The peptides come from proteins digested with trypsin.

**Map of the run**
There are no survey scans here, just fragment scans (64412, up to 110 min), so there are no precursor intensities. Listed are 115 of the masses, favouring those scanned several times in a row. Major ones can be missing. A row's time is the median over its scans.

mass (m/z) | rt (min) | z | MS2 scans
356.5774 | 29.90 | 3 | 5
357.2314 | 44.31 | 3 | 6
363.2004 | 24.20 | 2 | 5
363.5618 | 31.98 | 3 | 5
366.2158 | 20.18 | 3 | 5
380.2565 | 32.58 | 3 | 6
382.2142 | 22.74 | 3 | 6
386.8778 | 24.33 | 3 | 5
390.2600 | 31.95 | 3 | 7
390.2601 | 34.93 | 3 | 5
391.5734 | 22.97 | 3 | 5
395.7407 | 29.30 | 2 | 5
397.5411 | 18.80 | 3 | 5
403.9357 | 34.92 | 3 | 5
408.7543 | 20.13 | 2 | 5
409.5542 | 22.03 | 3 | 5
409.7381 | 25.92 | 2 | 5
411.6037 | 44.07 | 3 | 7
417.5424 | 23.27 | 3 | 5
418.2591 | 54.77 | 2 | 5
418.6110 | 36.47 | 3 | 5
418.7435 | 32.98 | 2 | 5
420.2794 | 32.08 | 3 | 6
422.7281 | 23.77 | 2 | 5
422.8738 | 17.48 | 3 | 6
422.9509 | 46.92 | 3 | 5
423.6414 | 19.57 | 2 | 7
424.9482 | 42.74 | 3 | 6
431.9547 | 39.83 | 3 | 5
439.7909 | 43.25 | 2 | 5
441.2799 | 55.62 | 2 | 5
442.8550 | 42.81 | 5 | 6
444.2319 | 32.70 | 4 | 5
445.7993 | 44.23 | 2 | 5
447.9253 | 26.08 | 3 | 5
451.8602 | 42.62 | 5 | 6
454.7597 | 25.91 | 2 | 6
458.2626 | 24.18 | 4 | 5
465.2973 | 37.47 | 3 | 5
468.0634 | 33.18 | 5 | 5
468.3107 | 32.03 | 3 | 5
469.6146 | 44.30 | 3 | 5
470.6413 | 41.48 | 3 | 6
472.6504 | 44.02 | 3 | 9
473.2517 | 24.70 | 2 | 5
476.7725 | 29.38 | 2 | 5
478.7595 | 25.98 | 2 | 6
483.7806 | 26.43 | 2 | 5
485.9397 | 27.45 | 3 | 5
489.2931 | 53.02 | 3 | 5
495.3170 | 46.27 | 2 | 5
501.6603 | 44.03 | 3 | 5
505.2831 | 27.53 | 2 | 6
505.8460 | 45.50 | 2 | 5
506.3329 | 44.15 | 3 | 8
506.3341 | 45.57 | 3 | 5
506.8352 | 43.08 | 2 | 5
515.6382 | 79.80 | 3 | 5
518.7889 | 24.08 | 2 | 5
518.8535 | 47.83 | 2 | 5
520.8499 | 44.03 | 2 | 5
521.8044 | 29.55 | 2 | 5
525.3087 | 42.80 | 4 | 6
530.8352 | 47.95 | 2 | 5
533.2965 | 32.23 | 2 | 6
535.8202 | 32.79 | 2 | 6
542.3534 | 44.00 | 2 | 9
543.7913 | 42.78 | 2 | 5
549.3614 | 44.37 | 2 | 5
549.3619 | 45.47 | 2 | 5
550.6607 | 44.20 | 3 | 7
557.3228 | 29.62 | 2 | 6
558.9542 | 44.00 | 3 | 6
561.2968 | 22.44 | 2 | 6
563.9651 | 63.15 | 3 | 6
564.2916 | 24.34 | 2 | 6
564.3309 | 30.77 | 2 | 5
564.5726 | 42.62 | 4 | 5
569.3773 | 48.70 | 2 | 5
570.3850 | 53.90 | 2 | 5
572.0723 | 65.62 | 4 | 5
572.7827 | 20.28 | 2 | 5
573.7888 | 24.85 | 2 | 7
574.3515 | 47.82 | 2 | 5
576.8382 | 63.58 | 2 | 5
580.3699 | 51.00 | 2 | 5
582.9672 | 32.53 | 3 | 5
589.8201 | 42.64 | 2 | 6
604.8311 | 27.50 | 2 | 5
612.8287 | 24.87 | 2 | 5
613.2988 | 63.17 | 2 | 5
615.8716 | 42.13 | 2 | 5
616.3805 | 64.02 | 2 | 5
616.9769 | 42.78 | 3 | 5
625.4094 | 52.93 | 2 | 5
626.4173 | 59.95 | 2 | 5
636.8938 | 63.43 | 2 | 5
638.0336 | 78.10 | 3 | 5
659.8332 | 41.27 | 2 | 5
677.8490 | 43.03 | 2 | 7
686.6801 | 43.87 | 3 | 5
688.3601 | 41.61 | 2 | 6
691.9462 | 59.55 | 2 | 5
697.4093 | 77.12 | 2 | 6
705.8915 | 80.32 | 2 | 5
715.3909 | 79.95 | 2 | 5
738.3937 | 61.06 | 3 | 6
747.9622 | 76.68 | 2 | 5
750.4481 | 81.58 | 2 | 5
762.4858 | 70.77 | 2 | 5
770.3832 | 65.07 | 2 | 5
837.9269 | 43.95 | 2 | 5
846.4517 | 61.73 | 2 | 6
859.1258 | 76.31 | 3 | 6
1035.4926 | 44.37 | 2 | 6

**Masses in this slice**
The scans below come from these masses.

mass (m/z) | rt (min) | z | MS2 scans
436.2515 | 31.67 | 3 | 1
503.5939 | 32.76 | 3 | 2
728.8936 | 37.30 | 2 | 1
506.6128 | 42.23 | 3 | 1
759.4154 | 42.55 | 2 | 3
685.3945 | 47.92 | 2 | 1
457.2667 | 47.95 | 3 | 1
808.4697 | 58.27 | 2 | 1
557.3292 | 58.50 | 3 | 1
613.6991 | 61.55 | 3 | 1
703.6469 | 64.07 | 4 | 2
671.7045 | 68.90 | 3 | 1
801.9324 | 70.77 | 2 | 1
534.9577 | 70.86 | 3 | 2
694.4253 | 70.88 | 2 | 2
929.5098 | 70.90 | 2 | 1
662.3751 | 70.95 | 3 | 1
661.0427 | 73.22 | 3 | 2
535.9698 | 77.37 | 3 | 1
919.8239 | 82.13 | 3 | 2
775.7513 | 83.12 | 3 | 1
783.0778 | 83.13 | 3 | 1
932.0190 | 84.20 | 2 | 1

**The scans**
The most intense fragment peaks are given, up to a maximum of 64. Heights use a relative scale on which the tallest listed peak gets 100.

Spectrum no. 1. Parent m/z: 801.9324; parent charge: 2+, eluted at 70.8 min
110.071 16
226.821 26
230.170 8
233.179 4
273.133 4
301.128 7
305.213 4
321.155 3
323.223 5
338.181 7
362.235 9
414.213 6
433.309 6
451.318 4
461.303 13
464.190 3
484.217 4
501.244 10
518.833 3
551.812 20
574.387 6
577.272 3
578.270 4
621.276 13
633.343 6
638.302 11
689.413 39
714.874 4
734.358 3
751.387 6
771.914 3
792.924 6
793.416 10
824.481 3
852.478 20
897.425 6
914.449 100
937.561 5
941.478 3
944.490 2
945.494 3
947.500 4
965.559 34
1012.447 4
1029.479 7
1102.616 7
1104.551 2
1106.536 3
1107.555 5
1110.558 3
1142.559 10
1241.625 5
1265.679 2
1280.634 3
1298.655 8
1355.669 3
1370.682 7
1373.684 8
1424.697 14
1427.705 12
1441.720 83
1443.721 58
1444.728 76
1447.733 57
Best match: [+304.2071]-GVIDYLHYYR - near certain
What each peak is: 110.071 is imm(H), 273.133 is int. HY-CO, 301.128 is int. HY, 305.213 is cleaved tag, 321.155 is y(2)-NH3, 338.181 is y(2), 362.235 is b(1), 414.213 is int. YLH, 433.309 is a(2), 461.303 is b(2), 464.190 is int. HYY, 484.217 is y(3)-NH3, 501.244 is y(3), 551.812 is b(7)++, 574.387 is b(3), 577.272 is int. YLHY, 621.276 is y(4)-NH3, 633.343 is b(8)++, 638.302 is y(4), 689.413 is b(4), 714.874 is b(9)++, 734.358 is y(5)-NH3, 751.387 is y(5), 792.924 is prec-H2O++, 793.416 is prec-NH3++, 824.481 is a(5), 852.478 is b(5), 897.425 is y(6)-NH3, 914.449 is y(6), 937.561 is a(6), 965.559 is b(6), 1012.447 is y(7)-NH3, 1029.479 is y(7), 1102.616 is b(7), 1142.559 is y(8), 1241.625 is y(9), 1265.679 is b(8)

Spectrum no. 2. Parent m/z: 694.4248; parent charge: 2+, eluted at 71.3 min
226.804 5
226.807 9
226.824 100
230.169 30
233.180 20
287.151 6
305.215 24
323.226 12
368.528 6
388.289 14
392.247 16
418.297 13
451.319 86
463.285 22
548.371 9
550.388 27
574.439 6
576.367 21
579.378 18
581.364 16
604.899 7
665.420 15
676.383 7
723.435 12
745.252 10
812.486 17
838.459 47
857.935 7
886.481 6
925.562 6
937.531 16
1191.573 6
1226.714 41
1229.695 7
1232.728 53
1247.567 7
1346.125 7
Best match: [+304.2071]-SALFDVK[+304.2071] - near certain
What each peak is: 305.215 is cleaved tag, 392.247 is b(1), 451.319 is y(1), 463.285 is b(2), 548.371 is a(3), 550.388 is y(2), 576.367 is b(3), 665.420 is y(3), 723.435 is b(4), 812.486 is y(4), 838.459 is b(5), 925.562 is y(5), 937.531 is b(6)

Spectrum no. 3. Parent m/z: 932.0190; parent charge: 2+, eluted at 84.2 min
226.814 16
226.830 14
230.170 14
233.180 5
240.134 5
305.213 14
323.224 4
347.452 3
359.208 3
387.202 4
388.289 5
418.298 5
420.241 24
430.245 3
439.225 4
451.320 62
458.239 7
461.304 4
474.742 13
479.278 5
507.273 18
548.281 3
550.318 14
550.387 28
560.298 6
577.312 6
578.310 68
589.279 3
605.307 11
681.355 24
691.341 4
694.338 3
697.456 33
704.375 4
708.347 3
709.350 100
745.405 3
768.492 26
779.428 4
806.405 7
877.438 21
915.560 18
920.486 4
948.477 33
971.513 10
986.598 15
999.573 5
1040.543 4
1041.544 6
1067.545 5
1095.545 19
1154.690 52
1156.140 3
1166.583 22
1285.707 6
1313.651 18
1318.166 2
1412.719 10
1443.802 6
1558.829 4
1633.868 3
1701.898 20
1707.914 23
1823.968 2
Best match: [+304.2071]-DSAMPAAFAFVK[+304.2071] - near certain
What each peak is: 240.134 is int. PAA, 305.213 is cleaved tag, 387.202 is int. PAAF, 420.241 is b(1), 451.320 is y(1), 458.239 is int. PAAFA, 479.278 is a(2), 507.273 is b(2), 550.318 is a(3), 550.387 is y(2), 560.298 is b(3)-H2O, 578.310 is b(3), 605.307 is int. PAAFAF, 681.355 is a(4), 691.341 is b(4)-H2O, 697.456 is y(3), 709.350 is b(4), 768.492 is y(4), 806.405 is b(5), 877.438 is b(6), 915.560 is y(5), 920.486 is a(7), 948.477 is b(7), 986.598 is y(6), 1067.545 is a(8), 1095.545 is b(8), 1154.690 is y(8), 1166.583 is b(9), 1313.651 is b(10), 1412.719 is b(11), 1443.802 is y(11)

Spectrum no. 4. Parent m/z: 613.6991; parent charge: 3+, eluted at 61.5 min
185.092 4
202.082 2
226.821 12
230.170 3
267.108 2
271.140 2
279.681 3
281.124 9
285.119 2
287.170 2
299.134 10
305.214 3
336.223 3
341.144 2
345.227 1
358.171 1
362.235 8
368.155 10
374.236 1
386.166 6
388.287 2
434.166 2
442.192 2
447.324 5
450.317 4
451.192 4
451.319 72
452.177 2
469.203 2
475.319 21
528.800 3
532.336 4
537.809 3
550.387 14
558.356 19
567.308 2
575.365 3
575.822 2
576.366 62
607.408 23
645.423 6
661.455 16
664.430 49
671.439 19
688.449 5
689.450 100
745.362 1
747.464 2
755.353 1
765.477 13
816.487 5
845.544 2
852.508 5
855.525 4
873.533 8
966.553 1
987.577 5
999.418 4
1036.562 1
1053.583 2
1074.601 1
Best match: [+304.2071]-GITLPSNSTGGVK[+304.2071] - near certain
What each peak is: 185.092 is int. PS, 202.082 is int. SN, 281.124 is int. PSN-H2O, 299.134 is int. PSN, 305.214 is cleaved tag, 362.235 is b(1), 374.236 is y(5)-H2O++, 386.166 is int. PSNS, 447.324 is a(2), 451.319 is y(1), 475.319 is b(2), 550.387 is y(2), 558.356 is b(3)-H2O, 567.308 is y(9)-NH3++, 575.822 is y(9)++, 576.366 is b(3), 607.408 is y(3), 661.455 is a(4), 664.430 is y(4), 671.439 is b(4)-H2O, 689.450 is b(4), 747.464 is y(5)-H2O, 765.477 is y(5), 845.544 is a(6), 852.508 is y(6), 855.525 is b(6)-H2O, 873.533 is b(6), 966.553 is y(7), 987.577 is b(7), 1036.562 is y(8)-NH3, 1053.583 is y(8), 1074.601 is b(8)

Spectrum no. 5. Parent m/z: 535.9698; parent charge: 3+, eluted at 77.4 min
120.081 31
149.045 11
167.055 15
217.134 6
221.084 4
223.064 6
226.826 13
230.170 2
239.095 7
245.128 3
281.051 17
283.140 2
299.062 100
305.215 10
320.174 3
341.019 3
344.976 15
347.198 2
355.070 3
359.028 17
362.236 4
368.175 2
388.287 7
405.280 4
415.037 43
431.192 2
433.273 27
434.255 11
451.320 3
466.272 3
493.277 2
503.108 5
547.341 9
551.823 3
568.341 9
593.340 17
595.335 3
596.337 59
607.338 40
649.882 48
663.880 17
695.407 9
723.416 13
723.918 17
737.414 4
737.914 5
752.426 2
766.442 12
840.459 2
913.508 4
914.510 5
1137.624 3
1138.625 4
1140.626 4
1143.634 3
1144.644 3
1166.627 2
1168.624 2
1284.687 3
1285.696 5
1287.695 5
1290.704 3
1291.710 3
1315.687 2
Best match: [+304.2071]-GAYPFAD[-18.0106]FK[+304.2071] - very likely
What each peak is: 120.081 is imm(F), 305.215 is cleaved tag, 362.236 is b(1), 405.280 is a(2), 433.273 is b(2), 451.320 is y(1), 568.341 is a(3), 596.337 is b(3), 695.407 is y(3), 766.442 is y(4), 840.459 is b(5), 913.508 is y(5), 914.510 is y(5) 13C

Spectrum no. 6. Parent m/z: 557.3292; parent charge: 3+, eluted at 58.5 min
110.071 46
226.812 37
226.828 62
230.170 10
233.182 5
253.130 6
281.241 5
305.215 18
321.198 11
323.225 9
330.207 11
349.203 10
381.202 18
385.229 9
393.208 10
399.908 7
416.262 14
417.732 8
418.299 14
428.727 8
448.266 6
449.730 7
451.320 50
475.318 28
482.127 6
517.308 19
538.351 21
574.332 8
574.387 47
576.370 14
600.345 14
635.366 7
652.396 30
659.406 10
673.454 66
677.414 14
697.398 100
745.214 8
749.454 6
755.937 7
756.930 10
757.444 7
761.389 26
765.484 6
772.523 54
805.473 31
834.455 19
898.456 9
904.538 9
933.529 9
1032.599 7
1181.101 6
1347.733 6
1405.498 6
Best match: [+304.2071]-GLVVVHPM[+15.9949]TALGR - near certain
What each peak is: 110.071 is imm(H), 305.215 is cleaved tag, 349.203 is y(7)-CH4SO++, 381.202 is y(7)++, 416.262 is y(4), 417.732 is y(8)-CH4SO++, 449.730 is y(8)++, 475.318 is b(2), 517.308 is y(5), 574.387 is b(3), 600.345 is y(6)-CH4SO, 673.454 is b(4), 697.398 is y(7)-CH4SO, 761.389 is y(7), 772.523 is b(5), 834.455 is y(8)-CH4SO, 898.456 is y(8), 933.529 is y(9)-CH4SO, 1032.599 is y(10)-CH4SO

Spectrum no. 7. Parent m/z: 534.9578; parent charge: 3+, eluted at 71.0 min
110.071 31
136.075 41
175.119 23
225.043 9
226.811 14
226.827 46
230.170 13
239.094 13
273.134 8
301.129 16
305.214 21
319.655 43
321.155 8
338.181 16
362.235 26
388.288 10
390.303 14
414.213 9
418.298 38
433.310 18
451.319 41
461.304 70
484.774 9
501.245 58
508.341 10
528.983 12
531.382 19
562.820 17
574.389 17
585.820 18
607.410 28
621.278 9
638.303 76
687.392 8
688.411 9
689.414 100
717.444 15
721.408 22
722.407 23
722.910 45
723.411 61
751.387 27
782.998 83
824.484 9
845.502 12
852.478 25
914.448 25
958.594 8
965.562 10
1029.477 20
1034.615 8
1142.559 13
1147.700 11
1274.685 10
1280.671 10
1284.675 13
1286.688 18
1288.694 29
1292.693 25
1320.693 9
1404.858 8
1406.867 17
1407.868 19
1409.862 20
The same neutral mass as scan 1, in a different charge state and at about the same time. Recurring here: scan 1's b(6), y(2), y(3), y(4), y(5), y(6), y(7) and y(8).
Best match: [+304.2071]-GVIDYLHYYR - near certain
What each peak is: 110.071 is imm(H), 136.075 is imm(Y), 175.119 is y(1), 273.134 is int. HY-CO, 301.129 is int. HY, 305.214 is cleaved tag, 319.655 is y(4)++, 321.155 is y(2)-NH3, 338.181 is y(2), 362.235 is b(1), 414.213 is int. YLH, 433.310 is a(2), 461.304 is b(2), 501.245 is y(3), 574.389 is b(3), 621.278 is y(4)-NH3, 638.303 is y(4), 689.414 is b(4), 751.387 is y(5), 824.484 is a(5), 852.478 is b(5), 914.448 is y(6), 965.562 is b(6), 1029.477 is y(7), 1142.559 is y(8)

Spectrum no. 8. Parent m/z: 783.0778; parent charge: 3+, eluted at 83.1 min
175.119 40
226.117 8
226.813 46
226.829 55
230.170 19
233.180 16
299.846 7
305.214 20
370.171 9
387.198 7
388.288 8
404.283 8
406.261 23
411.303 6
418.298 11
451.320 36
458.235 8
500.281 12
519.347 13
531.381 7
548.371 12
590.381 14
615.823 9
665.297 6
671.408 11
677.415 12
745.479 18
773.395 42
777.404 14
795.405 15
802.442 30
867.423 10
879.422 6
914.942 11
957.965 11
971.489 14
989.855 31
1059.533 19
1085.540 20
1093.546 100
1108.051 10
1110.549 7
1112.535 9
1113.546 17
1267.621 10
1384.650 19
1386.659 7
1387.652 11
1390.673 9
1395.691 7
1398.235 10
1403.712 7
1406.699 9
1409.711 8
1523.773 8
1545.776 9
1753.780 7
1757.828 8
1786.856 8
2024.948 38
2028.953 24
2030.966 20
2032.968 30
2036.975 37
Best match: [+304.2071]-TIASFQQQLSDMGYK[+304.2071] plus a sodium ion in place of a proton (+21.982 Da), site not determined - very likely
What each peak is: 305.214 is cleaved tag, 406.261 is b(1), 451.320 is y(1), 519.347 is b(2), 590.381 is b(3), 671.408 is y(3), 677.415 is b(4), 777.404 is prec-NH3+++, 802.442 is y(4), 879.422 is y(12)++, 914.942 is y(13)++, 971.489 is y(14)++, 1267.621 is y(8), 1395.691 is y(9), 1523.773 is y(10), 1545.776 is b(11), 1757.828 is y(12)

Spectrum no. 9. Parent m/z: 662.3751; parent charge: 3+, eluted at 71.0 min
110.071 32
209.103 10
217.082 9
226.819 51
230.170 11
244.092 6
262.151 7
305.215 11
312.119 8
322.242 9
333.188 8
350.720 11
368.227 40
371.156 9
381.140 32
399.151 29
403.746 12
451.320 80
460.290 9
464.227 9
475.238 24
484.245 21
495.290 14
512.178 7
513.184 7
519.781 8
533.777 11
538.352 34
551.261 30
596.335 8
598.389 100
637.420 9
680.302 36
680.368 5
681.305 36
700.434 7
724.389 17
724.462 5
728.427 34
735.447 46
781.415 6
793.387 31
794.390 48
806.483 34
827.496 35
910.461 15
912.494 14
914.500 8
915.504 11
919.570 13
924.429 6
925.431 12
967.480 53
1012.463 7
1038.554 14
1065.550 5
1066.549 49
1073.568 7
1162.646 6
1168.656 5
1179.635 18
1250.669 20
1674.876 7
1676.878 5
Best match: [+304.2071]-W[+3.9949]TQGEGVIAHFK[+304.2071] - very likely
What each peak is: 110.071 is imm(H), 209.103 is int. AH, 244.092 is int. GEG, 305.215 is cleaved tag, 368.227 is y(3)++, 403.746 is y(4)++, 451.320 is y(1), 460.290 is y(5)++, 495.290 is b(1), 596.335 is b(2), 598.389 is y(2), 724.389 is b(3), 735.447 is y(3), 781.415 is b(4), 806.483 is y(4), 910.461 is b(5), 919.570 is y(5), 967.480 is b(6), 1038.554 is a(7), 1066.549 is b(7), 1179.635 is b(8), 1250.669 is b(9)

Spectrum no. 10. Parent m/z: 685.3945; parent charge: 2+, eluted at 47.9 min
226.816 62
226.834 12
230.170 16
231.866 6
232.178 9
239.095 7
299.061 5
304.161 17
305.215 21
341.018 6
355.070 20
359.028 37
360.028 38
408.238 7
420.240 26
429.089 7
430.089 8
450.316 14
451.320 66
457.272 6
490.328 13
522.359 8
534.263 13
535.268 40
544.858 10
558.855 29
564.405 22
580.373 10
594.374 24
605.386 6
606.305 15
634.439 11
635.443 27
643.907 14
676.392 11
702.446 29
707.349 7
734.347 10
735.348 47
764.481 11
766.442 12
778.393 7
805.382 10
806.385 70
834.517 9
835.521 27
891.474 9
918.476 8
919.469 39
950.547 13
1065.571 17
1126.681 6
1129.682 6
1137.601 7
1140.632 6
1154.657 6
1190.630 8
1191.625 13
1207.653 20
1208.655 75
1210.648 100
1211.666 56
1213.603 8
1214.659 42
Best match: [+304.2071]-DDAEALK[+304.2071] - near certain
What each peak is: 305.215 is cleaved tag, 420.240 is b(1), 451.320 is y(1), 535.268 is b(2), 564.405 is y(2), 606.305 is b(3), 635.443 is y(3), 676.392 is prec-H2O++, 707.349 is a(4), 735.348 is b(4), 764.481 is y(4), 778.393 is a(5), 806.385 is b(5), 835.521 is y(5), 891.474 is a(6), 919.469 is b(6), 950.547 is y(6)

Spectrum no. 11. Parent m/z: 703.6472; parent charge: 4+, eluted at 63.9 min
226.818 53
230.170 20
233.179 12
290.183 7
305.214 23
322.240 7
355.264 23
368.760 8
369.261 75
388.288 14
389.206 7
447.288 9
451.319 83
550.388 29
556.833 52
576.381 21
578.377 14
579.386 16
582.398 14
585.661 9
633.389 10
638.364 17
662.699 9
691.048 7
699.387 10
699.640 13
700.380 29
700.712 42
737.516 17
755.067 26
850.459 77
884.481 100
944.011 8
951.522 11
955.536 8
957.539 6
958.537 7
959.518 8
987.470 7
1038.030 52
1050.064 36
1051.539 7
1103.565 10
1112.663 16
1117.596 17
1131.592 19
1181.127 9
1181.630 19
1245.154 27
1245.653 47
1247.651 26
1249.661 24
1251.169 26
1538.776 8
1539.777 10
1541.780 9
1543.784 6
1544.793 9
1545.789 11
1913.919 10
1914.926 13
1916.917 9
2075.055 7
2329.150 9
Best match: [+304.2071]-K[+304.2071]PYDYPRPEMVNYVK[+304.2071] - near certain
What each peak is: 305.214 is cleaved tag, 369.261 is b(1)++, 451.319 is y(1), 550.388 is y(2), 556.833 is b(4)++, 585.661 is b(9)+++, 638.364 is b(5)++, 699.387 is prec-NH3++++, 699.640 is prec-NH3++++ 13C, 700.380 is b(12)+++, 700.712 is b(12)+++ 13C, 737.516 is b(1), 850.459 is y(11)++, 1038.030 is y(14)++, 1050.064 is b(12)++, 1112.663 is b(4), 1131.592 is b(13)++, 1181.127 is b(14)++, 1181.630 is b(14)++ 13C, 2075.055 is y(14)

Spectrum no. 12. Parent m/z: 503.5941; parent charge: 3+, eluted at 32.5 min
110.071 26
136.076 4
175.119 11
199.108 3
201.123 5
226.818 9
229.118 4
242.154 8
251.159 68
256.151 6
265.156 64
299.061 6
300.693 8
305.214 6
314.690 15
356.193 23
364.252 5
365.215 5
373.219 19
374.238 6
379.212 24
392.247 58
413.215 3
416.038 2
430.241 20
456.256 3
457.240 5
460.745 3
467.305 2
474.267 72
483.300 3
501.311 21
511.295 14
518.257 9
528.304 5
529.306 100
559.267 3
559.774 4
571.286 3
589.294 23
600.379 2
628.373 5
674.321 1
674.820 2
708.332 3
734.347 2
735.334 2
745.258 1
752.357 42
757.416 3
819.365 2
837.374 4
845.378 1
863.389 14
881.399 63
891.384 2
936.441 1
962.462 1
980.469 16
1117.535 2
Best match: [+304.2071]-SHVEYDTPTR - near certain
What each peak is: 110.071 is imm(H), 136.076 is imm(Y), 175.119 is y(1), 199.108 is int. TP, 201.123 is int. VE-CO, 229.118 is int. VE, 256.151 is b(2)-H2O++, 265.156 is b(2)++, 305.214 is cleaved tag, 314.690 is b(3)++, 356.193 is y(3)-NH3, 364.252 is a(1), 373.219 is y(3), 379.212 is b(4)++, 392.247 is b(1), 456.256 is y(4)-H2O, 457.240 is y(4)-NH3, 460.745 is b(5)++, 474.267 is y(4), 501.311 is a(2), 511.295 is b(2)-H2O, 518.257 is b(6)++, 529.306 is b(2), 559.267 is y(9)++, 559.774 is b(7)-H2O++, 571.286 is y(5)-H2O, 589.294 is y(5), 600.379 is a(3), 628.373 is b(3), 734.347 is y(6)-H2O, 735.334 is y(6)-NH3, 752.357 is y(6), 757.416 is b(4), 863.389 is y(7)-H2O, 881.399 is y(7), 962.462 is y(8)-H2O, 980.469 is y(8), 1117.535 is y(9)

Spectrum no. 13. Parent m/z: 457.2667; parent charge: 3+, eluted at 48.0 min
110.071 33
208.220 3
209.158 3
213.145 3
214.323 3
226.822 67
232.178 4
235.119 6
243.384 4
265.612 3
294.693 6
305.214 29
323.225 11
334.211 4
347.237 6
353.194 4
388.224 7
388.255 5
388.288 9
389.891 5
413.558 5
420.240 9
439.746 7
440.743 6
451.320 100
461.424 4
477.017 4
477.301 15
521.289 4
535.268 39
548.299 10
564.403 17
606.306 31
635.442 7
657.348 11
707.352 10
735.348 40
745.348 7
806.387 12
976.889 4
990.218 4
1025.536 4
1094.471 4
Same neutral mass as scan 10, at another charge and at about the same time. The peaks in common include scan 10's b(1), b(2), b(3), b(4), b(5), y(1), y(2) and y(3).
Best match: [+304.2071]-DDAEALK[+304.2071] - near certain
What each peak is: 305.214 is cleaved tag, 420.240 is b(1), 451.320 is y(1), 535.268 is b(2), 564.403 is y(2), 606.306 is b(3), 635.442 is y(3), 707.352 is a(4), 735.348 is b(4), 806.387 is b(5)

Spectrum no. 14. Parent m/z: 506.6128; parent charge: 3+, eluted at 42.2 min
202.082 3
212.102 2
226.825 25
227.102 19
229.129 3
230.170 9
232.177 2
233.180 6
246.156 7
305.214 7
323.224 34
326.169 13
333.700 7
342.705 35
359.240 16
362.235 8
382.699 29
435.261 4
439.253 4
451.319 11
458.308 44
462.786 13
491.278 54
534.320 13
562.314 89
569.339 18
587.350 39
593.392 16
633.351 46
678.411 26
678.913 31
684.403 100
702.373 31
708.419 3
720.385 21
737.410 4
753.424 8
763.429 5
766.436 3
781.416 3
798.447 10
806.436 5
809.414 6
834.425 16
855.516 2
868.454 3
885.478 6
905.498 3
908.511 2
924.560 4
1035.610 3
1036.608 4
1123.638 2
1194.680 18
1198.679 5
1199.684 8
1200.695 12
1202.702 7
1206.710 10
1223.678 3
Best match: [+304.2071]-GEAASNPEVIAR - near certain
What each peak is: 202.082 is int. SN, 212.102 is int. NP, 227.102 is int. PE, 229.129 is y(2)-NH3, 246.156 is y(2), 305.214 is cleaved tag, 326.169 is int. PEV, 333.700 is y(6)-H2O++, 342.705 is y(6)++, 359.240 is y(3), 362.235 is b(1), 439.253 is int. PEVI, 458.308 is y(4), 491.278 is b(2), 534.320 is a(3), 562.314 is b(3), 569.339 is y(5)-H2O, 587.350 is y(5), 633.351 is b(4), 684.403 is y(6), 702.373 is b(5)-H2O, 720.385 is b(5), 781.416 is y(7)-NH3, 798.447 is y(7), 806.436 is a(6), 834.425 is b(6), 868.454 is y(8)-NH3, 885.478 is y(8)

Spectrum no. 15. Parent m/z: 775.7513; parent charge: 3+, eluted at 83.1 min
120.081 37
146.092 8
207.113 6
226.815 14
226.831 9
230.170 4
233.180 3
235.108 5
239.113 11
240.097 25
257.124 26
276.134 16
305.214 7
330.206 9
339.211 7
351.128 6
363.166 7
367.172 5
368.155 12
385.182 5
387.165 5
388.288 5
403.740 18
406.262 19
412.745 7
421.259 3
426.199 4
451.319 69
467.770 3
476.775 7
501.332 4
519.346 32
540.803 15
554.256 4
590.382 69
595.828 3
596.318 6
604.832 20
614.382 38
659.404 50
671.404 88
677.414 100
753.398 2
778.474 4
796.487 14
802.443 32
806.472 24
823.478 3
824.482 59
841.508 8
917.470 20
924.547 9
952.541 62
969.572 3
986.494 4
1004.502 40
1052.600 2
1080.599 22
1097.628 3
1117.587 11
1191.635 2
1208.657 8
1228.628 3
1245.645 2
Compared with scan 8, this peptide measures about 21.98 Da lighter. Recurring here: that scan's b(1), b(2), b(3), b(4), y(1), y(3) and y(4). Shifted by that mass: that scan's y(8) to 1245.645.
Best match: [+304.2071]-TIASFQQQLSDMGYK[+304.2071] - near certain
What each peak is: 120.081 is imm(F), 207.113 is int. SF-CO, 235.108 is int. SF, 257.124 is int. QQ, 276.134 is int. FQ, 305.214 is cleaved tag, 363.166 is int. SFQ, 385.182 is int. QQQ, 406.262 is b(1), 451.319 is y(1), 501.332 is b(2)-H2O, 519.346 is b(2), 590.382 is b(3), 614.382 is y(2), 659.404 is b(4)-H2O, 671.404 is y(3), 677.414 is b(4), 796.487 is a(5), 802.443 is y(4), 806.472 is b(5)-H2O, 824.482 is b(5), 917.470 is y(5), 924.547 is a(6), 952.541 is b(6), 986.494 is y(6)-H2O, 1004.502 is y(6), 1052.600 is a(7), 1080.599 is b(7), 1117.587 is y(7), 1191.635 is b(8)-NH3, 1208.657 is b(8), 1228.628 is y(8)-NH3, 1245.645 is y(8)

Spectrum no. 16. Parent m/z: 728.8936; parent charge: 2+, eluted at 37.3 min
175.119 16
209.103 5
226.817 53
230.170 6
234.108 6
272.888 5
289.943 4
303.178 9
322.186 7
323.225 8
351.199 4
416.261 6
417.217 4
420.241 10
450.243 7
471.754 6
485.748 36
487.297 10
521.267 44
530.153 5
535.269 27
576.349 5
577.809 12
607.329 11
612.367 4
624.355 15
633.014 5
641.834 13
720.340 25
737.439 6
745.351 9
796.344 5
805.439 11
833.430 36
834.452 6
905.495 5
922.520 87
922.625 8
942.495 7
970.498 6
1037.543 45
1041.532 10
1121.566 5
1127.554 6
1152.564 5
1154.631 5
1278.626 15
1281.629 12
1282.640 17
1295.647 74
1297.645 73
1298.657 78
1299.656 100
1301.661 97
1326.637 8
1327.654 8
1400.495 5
Best match: [+304.2071]-DDANIHAIQR - near certain
What each peak is: 175.119 is y(1), 303.178 is y(2), 322.186 is int. IHA, 416.261 is y(3), 420.241 is b(1), 450.243 is int. HAIQ, 485.748 is b(6)++, 487.297 is y(4), 521.267 is b(7)++, 535.269 is b(2), 577.809 is b(8)++, 607.329 is y(5)-NH3, 624.355 is y(5), 641.834 is b(9)++, 720.340 is b(4), 737.439 is y(6), 805.439 is a(5), 833.430 is b(5), 834.452 is y(7)-NH3, 905.495 is y(8)-NH3, 922.520 is y(8), 942.495 is a(6), 970.498 is b(6), 1037.543 is y(9), 1041.532 is b(7)

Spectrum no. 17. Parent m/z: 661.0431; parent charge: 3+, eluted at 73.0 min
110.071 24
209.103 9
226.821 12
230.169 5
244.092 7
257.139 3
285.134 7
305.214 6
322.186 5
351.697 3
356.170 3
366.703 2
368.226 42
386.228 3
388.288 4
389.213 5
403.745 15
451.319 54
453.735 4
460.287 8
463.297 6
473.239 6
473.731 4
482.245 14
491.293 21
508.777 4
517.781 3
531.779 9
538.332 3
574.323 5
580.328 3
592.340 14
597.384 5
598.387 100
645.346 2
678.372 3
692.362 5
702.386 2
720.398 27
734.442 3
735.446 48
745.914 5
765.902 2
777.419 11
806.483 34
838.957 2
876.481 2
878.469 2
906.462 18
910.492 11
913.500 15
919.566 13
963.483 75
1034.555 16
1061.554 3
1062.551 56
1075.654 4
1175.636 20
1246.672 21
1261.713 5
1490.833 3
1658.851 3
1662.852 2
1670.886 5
Compared with scan 9, the neutral mass is about 4.00 Da lighter. Shared peaks include that scan's y(1), y(2), y(3), y(3)++, y(4), y(4)++, y(5) and y(5)++. Shifted by that mass: that scan's b(1) to 491.293, b(2) to 592.340, b(3) to 720.398, b(4) to 777.419, b(5) to 906.462.
Best match: [+304.2071]-WTQGEGVIAHFK[+304.2071] - near certain
What each peak is: 110.071 is imm(H), 209.103 is int. AH, 244.092 is int. GEG, 257.139 is int. HF-CO, 285.134 is int. HF, 305.214 is cleaved tag, 322.186 is int. IAH, 356.170 is int. AHF, 368.226 is y(3)++, 403.745 is y(4)++, 451.319 is y(1), 460.287 is y(5)++, 463.297 is a(1), 491.293 is b(1), 538.332 is y(7)++, 592.340 is b(2), 598.387 is y(2), 702.386 is b(3)-H2O, 720.398 is b(3), 735.446 is y(3), 745.914 is y(11)++, 765.902 is b(11)++, 777.419 is b(4), 806.483 is y(4), 878.469 is a(5), 906.462 is b(5), 919.566 is y(5), 963.483 is b(6), 1034.555 is a(7), 1062.551 is b(7), 1075.654 is y(7), 1175.636 is b(8), 1246.672 is b(9), 1261.713 is y(9), 1490.833 is y(11)

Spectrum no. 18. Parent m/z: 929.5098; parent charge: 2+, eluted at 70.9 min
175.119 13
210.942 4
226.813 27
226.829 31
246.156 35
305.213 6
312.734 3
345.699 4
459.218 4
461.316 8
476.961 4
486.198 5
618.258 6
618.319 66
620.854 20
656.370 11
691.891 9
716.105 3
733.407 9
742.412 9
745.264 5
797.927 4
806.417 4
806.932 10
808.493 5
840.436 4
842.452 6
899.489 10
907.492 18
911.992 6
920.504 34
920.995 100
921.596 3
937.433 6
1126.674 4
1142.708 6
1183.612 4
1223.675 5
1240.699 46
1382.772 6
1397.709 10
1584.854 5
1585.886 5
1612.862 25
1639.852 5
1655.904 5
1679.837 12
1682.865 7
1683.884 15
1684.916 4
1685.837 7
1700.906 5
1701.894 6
Best match: [+304.2071]-RVTFLGFDAATEAR - near certain
What each peak is: 175.119 is y(1), 246.156 is y(2), 305.213 is cleaved tag, 459.218 is y(4)-NH3, 461.316 is b(1), 618.319 is y(6), 620.854 is b(8)++, 656.370 is b(9)++, 691.891 is b(10)++, 733.407 is b(11)-H2O++, 742.412 is b(11)++, 797.927 is b(12)-H2O++, 806.932 is b(12)++, 808.493 is b(4), 842.452 is b(13)++, 920.504 is prec-H2O++, 920.995 is prec-NH3++, 937.433 is y(9), 1223.675 is b(8)-NH3, 1240.699 is b(8), 1382.772 is b(10), 1397.709 is y(13), 1612.862 is b(12), 1655.904 is a(13), 1683.884 is b(13)

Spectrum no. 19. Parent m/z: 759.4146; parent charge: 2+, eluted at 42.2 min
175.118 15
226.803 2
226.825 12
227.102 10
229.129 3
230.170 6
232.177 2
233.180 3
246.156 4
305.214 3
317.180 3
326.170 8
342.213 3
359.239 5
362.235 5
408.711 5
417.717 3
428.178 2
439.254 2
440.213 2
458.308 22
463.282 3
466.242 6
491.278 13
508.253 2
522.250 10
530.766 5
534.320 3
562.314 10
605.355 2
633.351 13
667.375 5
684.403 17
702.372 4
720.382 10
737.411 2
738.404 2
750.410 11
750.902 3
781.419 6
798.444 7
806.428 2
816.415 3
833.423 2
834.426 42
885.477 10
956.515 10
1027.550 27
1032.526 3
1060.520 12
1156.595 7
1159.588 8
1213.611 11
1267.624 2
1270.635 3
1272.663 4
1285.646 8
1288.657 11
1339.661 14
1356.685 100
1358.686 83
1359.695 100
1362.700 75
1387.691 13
Same neutral mass as scan 14, in a different charge state and at about the same time. Shared peaks include scan 14's b(5), b(6), y(2), y(3), y(4), y(6), y(7) and y(8).
Best match: [+304.2071]-GEAASNPEVIAR - near certain
What each peak is: 175.118 is y(1), 229.129 is y(2)-NH3, 246.156 is y(2), 305.214 is cleaved tag, 326.170 is int. PEV, 342.213 is y(3)-NH3, 359.239 is y(3), 362.235 is b(1), 428.178 is int. SNPE, 439.254 is int. PEVI, 440.213 is int. NPEV, 458.308 is y(4), 463.282 is a(2), 491.278 is b(2), 534.320 is a(3), 562.314 is b(3), 605.355 is a(4), 633.351 is b(4), 667.375 is y(6)-NH3, 684.403 is y(6), 702.372 is b(5)-H2O, 720.382 is b(5), 750.410 is prec-H2O++, 750.902 is prec-NH3++, 781.419 is y(7)-NH3, 798.444 is y(7), 806.428 is a(6), 816.415 is b(6)-H2O, 834.426 is b(6), 885.477 is y(8), 956.515 is y(9), 1027.550 is y(10), 1032.526 is a(8), 1060.520 is b(8), 1156.595 is y(11), 1159.588 is b(9), 1272.663 is b(10)

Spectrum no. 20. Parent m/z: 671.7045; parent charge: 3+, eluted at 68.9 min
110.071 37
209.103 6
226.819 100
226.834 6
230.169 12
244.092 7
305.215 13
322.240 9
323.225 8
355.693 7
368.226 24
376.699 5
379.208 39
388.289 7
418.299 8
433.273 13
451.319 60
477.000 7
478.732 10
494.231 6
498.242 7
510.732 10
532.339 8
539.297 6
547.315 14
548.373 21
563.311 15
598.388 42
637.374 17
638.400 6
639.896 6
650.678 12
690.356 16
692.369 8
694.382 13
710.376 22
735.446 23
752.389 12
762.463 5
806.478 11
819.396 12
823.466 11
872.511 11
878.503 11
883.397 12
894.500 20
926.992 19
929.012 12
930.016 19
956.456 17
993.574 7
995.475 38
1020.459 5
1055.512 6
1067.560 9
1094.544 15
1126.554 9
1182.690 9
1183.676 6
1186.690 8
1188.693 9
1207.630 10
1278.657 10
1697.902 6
Compared with scan 17, the neutral mass is about 31.98 Da heavier. The peaks in common include scan 17's y(1), y(2), y(3), y(3)++ and y(4). Shifted by that mass: that scan's b(3) to 752.389, b(6) to 995.475, b(7) to 1094.544, b(8) to 1207.630, b(9) to 1278.657.
Best match: [+304.2071]-W[+31.9898]TQGEGVIAHFK[+304.2071] - very likely
What each peak is: 110.071 is imm(H), 244.092 is int. GEG, 305.215 is cleaved tag, 368.226 is y(3)++, 451.319 is y(1), 598.388 is y(2), 735.446 is y(3), 752.389 is b(3), 806.478 is y(4), 995.475 is b(6), 1094.544 is b(7), 1186.690 is y(8)-H2O, 1207.630 is b(8), 1278.657 is b(9)

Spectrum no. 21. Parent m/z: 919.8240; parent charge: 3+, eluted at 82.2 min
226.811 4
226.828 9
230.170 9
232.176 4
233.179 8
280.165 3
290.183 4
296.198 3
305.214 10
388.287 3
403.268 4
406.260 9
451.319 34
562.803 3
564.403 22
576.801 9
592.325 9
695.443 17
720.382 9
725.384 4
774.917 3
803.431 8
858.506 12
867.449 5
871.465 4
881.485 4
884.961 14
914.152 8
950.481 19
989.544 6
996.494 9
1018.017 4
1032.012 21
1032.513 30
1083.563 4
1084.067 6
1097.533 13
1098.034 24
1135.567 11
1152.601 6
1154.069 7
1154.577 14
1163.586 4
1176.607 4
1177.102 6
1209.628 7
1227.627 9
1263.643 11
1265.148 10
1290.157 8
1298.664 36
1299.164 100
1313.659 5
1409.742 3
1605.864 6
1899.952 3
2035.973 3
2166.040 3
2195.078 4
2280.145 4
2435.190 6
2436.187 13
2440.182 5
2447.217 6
Best match: [+304.2071]-TGEQFERPVTVGYMYMLK[+304.2071] - near certain
What each peak is: 305.214 is cleaved tag, 406.260 is b(1), 451.319 is y(1), 564.403 is y(2), 576.801 is b(7)++, 592.325 is b(3), 695.443 is y(3), 720.382 is b(4), 725.384 is b(10)++, 774.917 is b(11)++, 803.431 is b(12)++, 858.506 is y(4), 867.449 is b(5), 881.485 is y(12)++, 884.961 is b(13)++, 914.152 is prec-NH3+++, 950.481 is b(14)++, 989.544 is y(5), 996.494 is b(6), 1032.012 is b(15)++, 1032.513 is b(15)++ 13C, 1083.563 is y(15)++, 1084.067 is y(15)++ 13C, 1097.533 is b(16)++, 1098.034 is b(16)++ 13C, 1135.567 is b(7)-NH3, 1152.601 is b(7), 1154.069 is b(17)++, 1154.577 is b(17)++ 13C, 1176.607 is y(17)++, 1177.102 is y(17)++ 13C, 1209.628 is y(7), 1409.742 is y(9), 1605.864 is b(12), 1899.952 is b(14)

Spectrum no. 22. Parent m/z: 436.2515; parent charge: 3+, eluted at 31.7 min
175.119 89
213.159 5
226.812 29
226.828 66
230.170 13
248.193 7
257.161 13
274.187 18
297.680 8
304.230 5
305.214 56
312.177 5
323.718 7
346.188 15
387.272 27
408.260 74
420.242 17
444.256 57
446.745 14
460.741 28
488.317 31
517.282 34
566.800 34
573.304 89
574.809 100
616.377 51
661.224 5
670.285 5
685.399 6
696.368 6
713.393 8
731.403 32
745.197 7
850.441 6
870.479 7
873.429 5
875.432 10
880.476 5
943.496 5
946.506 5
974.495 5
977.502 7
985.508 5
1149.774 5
Best match: [+304.2071]-DRDQTLVR - near certain
What each peak is: 175.119 is y(1), 213.159 is int. LV, 257.161 is y(2)-NH3, 274.187 is y(2), 305.214 is cleaved tag, 346.188 is b(3)++, 387.272 is y(3), 420.242 is b(1), 444.256 is y(7)++, 460.741 is b(5)++, 488.317 is y(4), 517.282 is b(6)++, 616.377 is y(5), 713.393 is y(6)-H2O, 731.403 is y(6), 870.479 is y(7)-NH3

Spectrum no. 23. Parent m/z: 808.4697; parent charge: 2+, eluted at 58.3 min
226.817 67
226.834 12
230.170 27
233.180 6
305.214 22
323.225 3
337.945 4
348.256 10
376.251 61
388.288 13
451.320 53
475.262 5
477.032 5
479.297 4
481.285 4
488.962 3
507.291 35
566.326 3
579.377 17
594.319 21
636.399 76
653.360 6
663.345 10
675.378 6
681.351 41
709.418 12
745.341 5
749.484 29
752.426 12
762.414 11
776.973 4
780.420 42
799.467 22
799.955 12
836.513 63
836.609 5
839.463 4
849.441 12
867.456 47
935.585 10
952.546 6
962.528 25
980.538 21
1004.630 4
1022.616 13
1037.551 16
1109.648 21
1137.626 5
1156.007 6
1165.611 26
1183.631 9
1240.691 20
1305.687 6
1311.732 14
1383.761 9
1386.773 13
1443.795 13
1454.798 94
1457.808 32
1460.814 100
Best match: [+304.2071]-AMSSVSLGQK[+304.2071] - near certain
What each peak is: 305.214 is cleaved tag, 348.256 is a(1), 376.251 is b(1), 451.320 is y(1), 479.297 is a(2), 507.291 is b(2), 566.326 is a(3), 579.377 is y(2), 594.319 is b(3), 636.399 is y(3), 653.360 is a(4), 663.345 is b(4)-H2O, 681.351 is b(4), 749.484 is y(4), 752.426 is a(5), 762.414 is b(5)-H2O, 780.420 is b(5), 799.467 is prec-H2O++, 799.955 is prec-NH3++, 836.513 is y(5), 839.463 is a(6), 849.441 is b(6)-H2O, 867.456 is b(6), 935.585 is y(6), 952.546 is a(7), 962.528 is b(7)-H2O, 980.538 is b(7), 1022.616 is y(7), 1037.551 is b(8), 1109.648 is y(8), 1137.626 is a(9), 1165.611 is b(9), 1240.691 is y(9)

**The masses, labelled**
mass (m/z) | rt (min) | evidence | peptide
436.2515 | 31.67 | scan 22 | [+304.2071]-DRDQTLVR
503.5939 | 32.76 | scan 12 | [+304.2071]-SHVEYDTPTR
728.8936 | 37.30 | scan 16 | [+304.2071]-DDANIHAIQR
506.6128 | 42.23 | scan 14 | [+304.2071]-GEAASNPEVIAR
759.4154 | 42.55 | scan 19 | [+304.2071]-GEAASNPEVIAR
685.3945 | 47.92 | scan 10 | [+304.2071]-DDAEALK[+304.2071]
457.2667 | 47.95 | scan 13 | [+304.2071]-DDAEALK[+304.2071]
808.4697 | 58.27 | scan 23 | [+304.2071]-AMSSVSLGQK[+304.2071]
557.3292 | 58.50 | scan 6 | [+304.2071]-GLVVVHPM[+15.9949]TALGR
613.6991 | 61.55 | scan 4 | [+304.2071]-GITLPSNSTGGVK[+304.2071]
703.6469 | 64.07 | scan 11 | [+304.2071]-K[+304.2071]PYDYPRPEMVNYVK[+304.2071]
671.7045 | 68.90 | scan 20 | [+304.2071]-W[+31.9898]TQGEGVIAHFK[+304.2071]
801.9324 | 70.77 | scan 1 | [+304.2071]-GVIDYLHYYR
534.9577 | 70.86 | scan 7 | [+304.2071]-GVIDYLHYYR
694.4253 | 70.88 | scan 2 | [+304.2071]-SALFDVK[+304.2071]
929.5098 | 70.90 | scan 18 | [+304.2071]-RVTFLGFDAATEAR
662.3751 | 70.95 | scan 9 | [+304.2071]-W[+3.9949]TQGEGVIAHFK[+304.2071]
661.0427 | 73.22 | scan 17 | [+304.2071]-WTQGEGVIAHFK[+304.2071]
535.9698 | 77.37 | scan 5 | [+304.2071]-GAYPFAD[-18.0106]FK[+304.2071]
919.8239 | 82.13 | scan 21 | [+304.2071]-TGEQFERPVTVGYMYMLK[+304.2071]
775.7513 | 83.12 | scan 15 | [+304.2071]-TIASFQQQLSDMGYK[+304.2071]
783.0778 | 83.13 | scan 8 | [+304.2071]-TIASFQQQLSDMGYK[+304.2071] with a sodium ion in place of a proton (+21.982 Da) (unlocalised)
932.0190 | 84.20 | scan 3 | [+304.2071]-DSAMPAAFAFVK[+304.2071]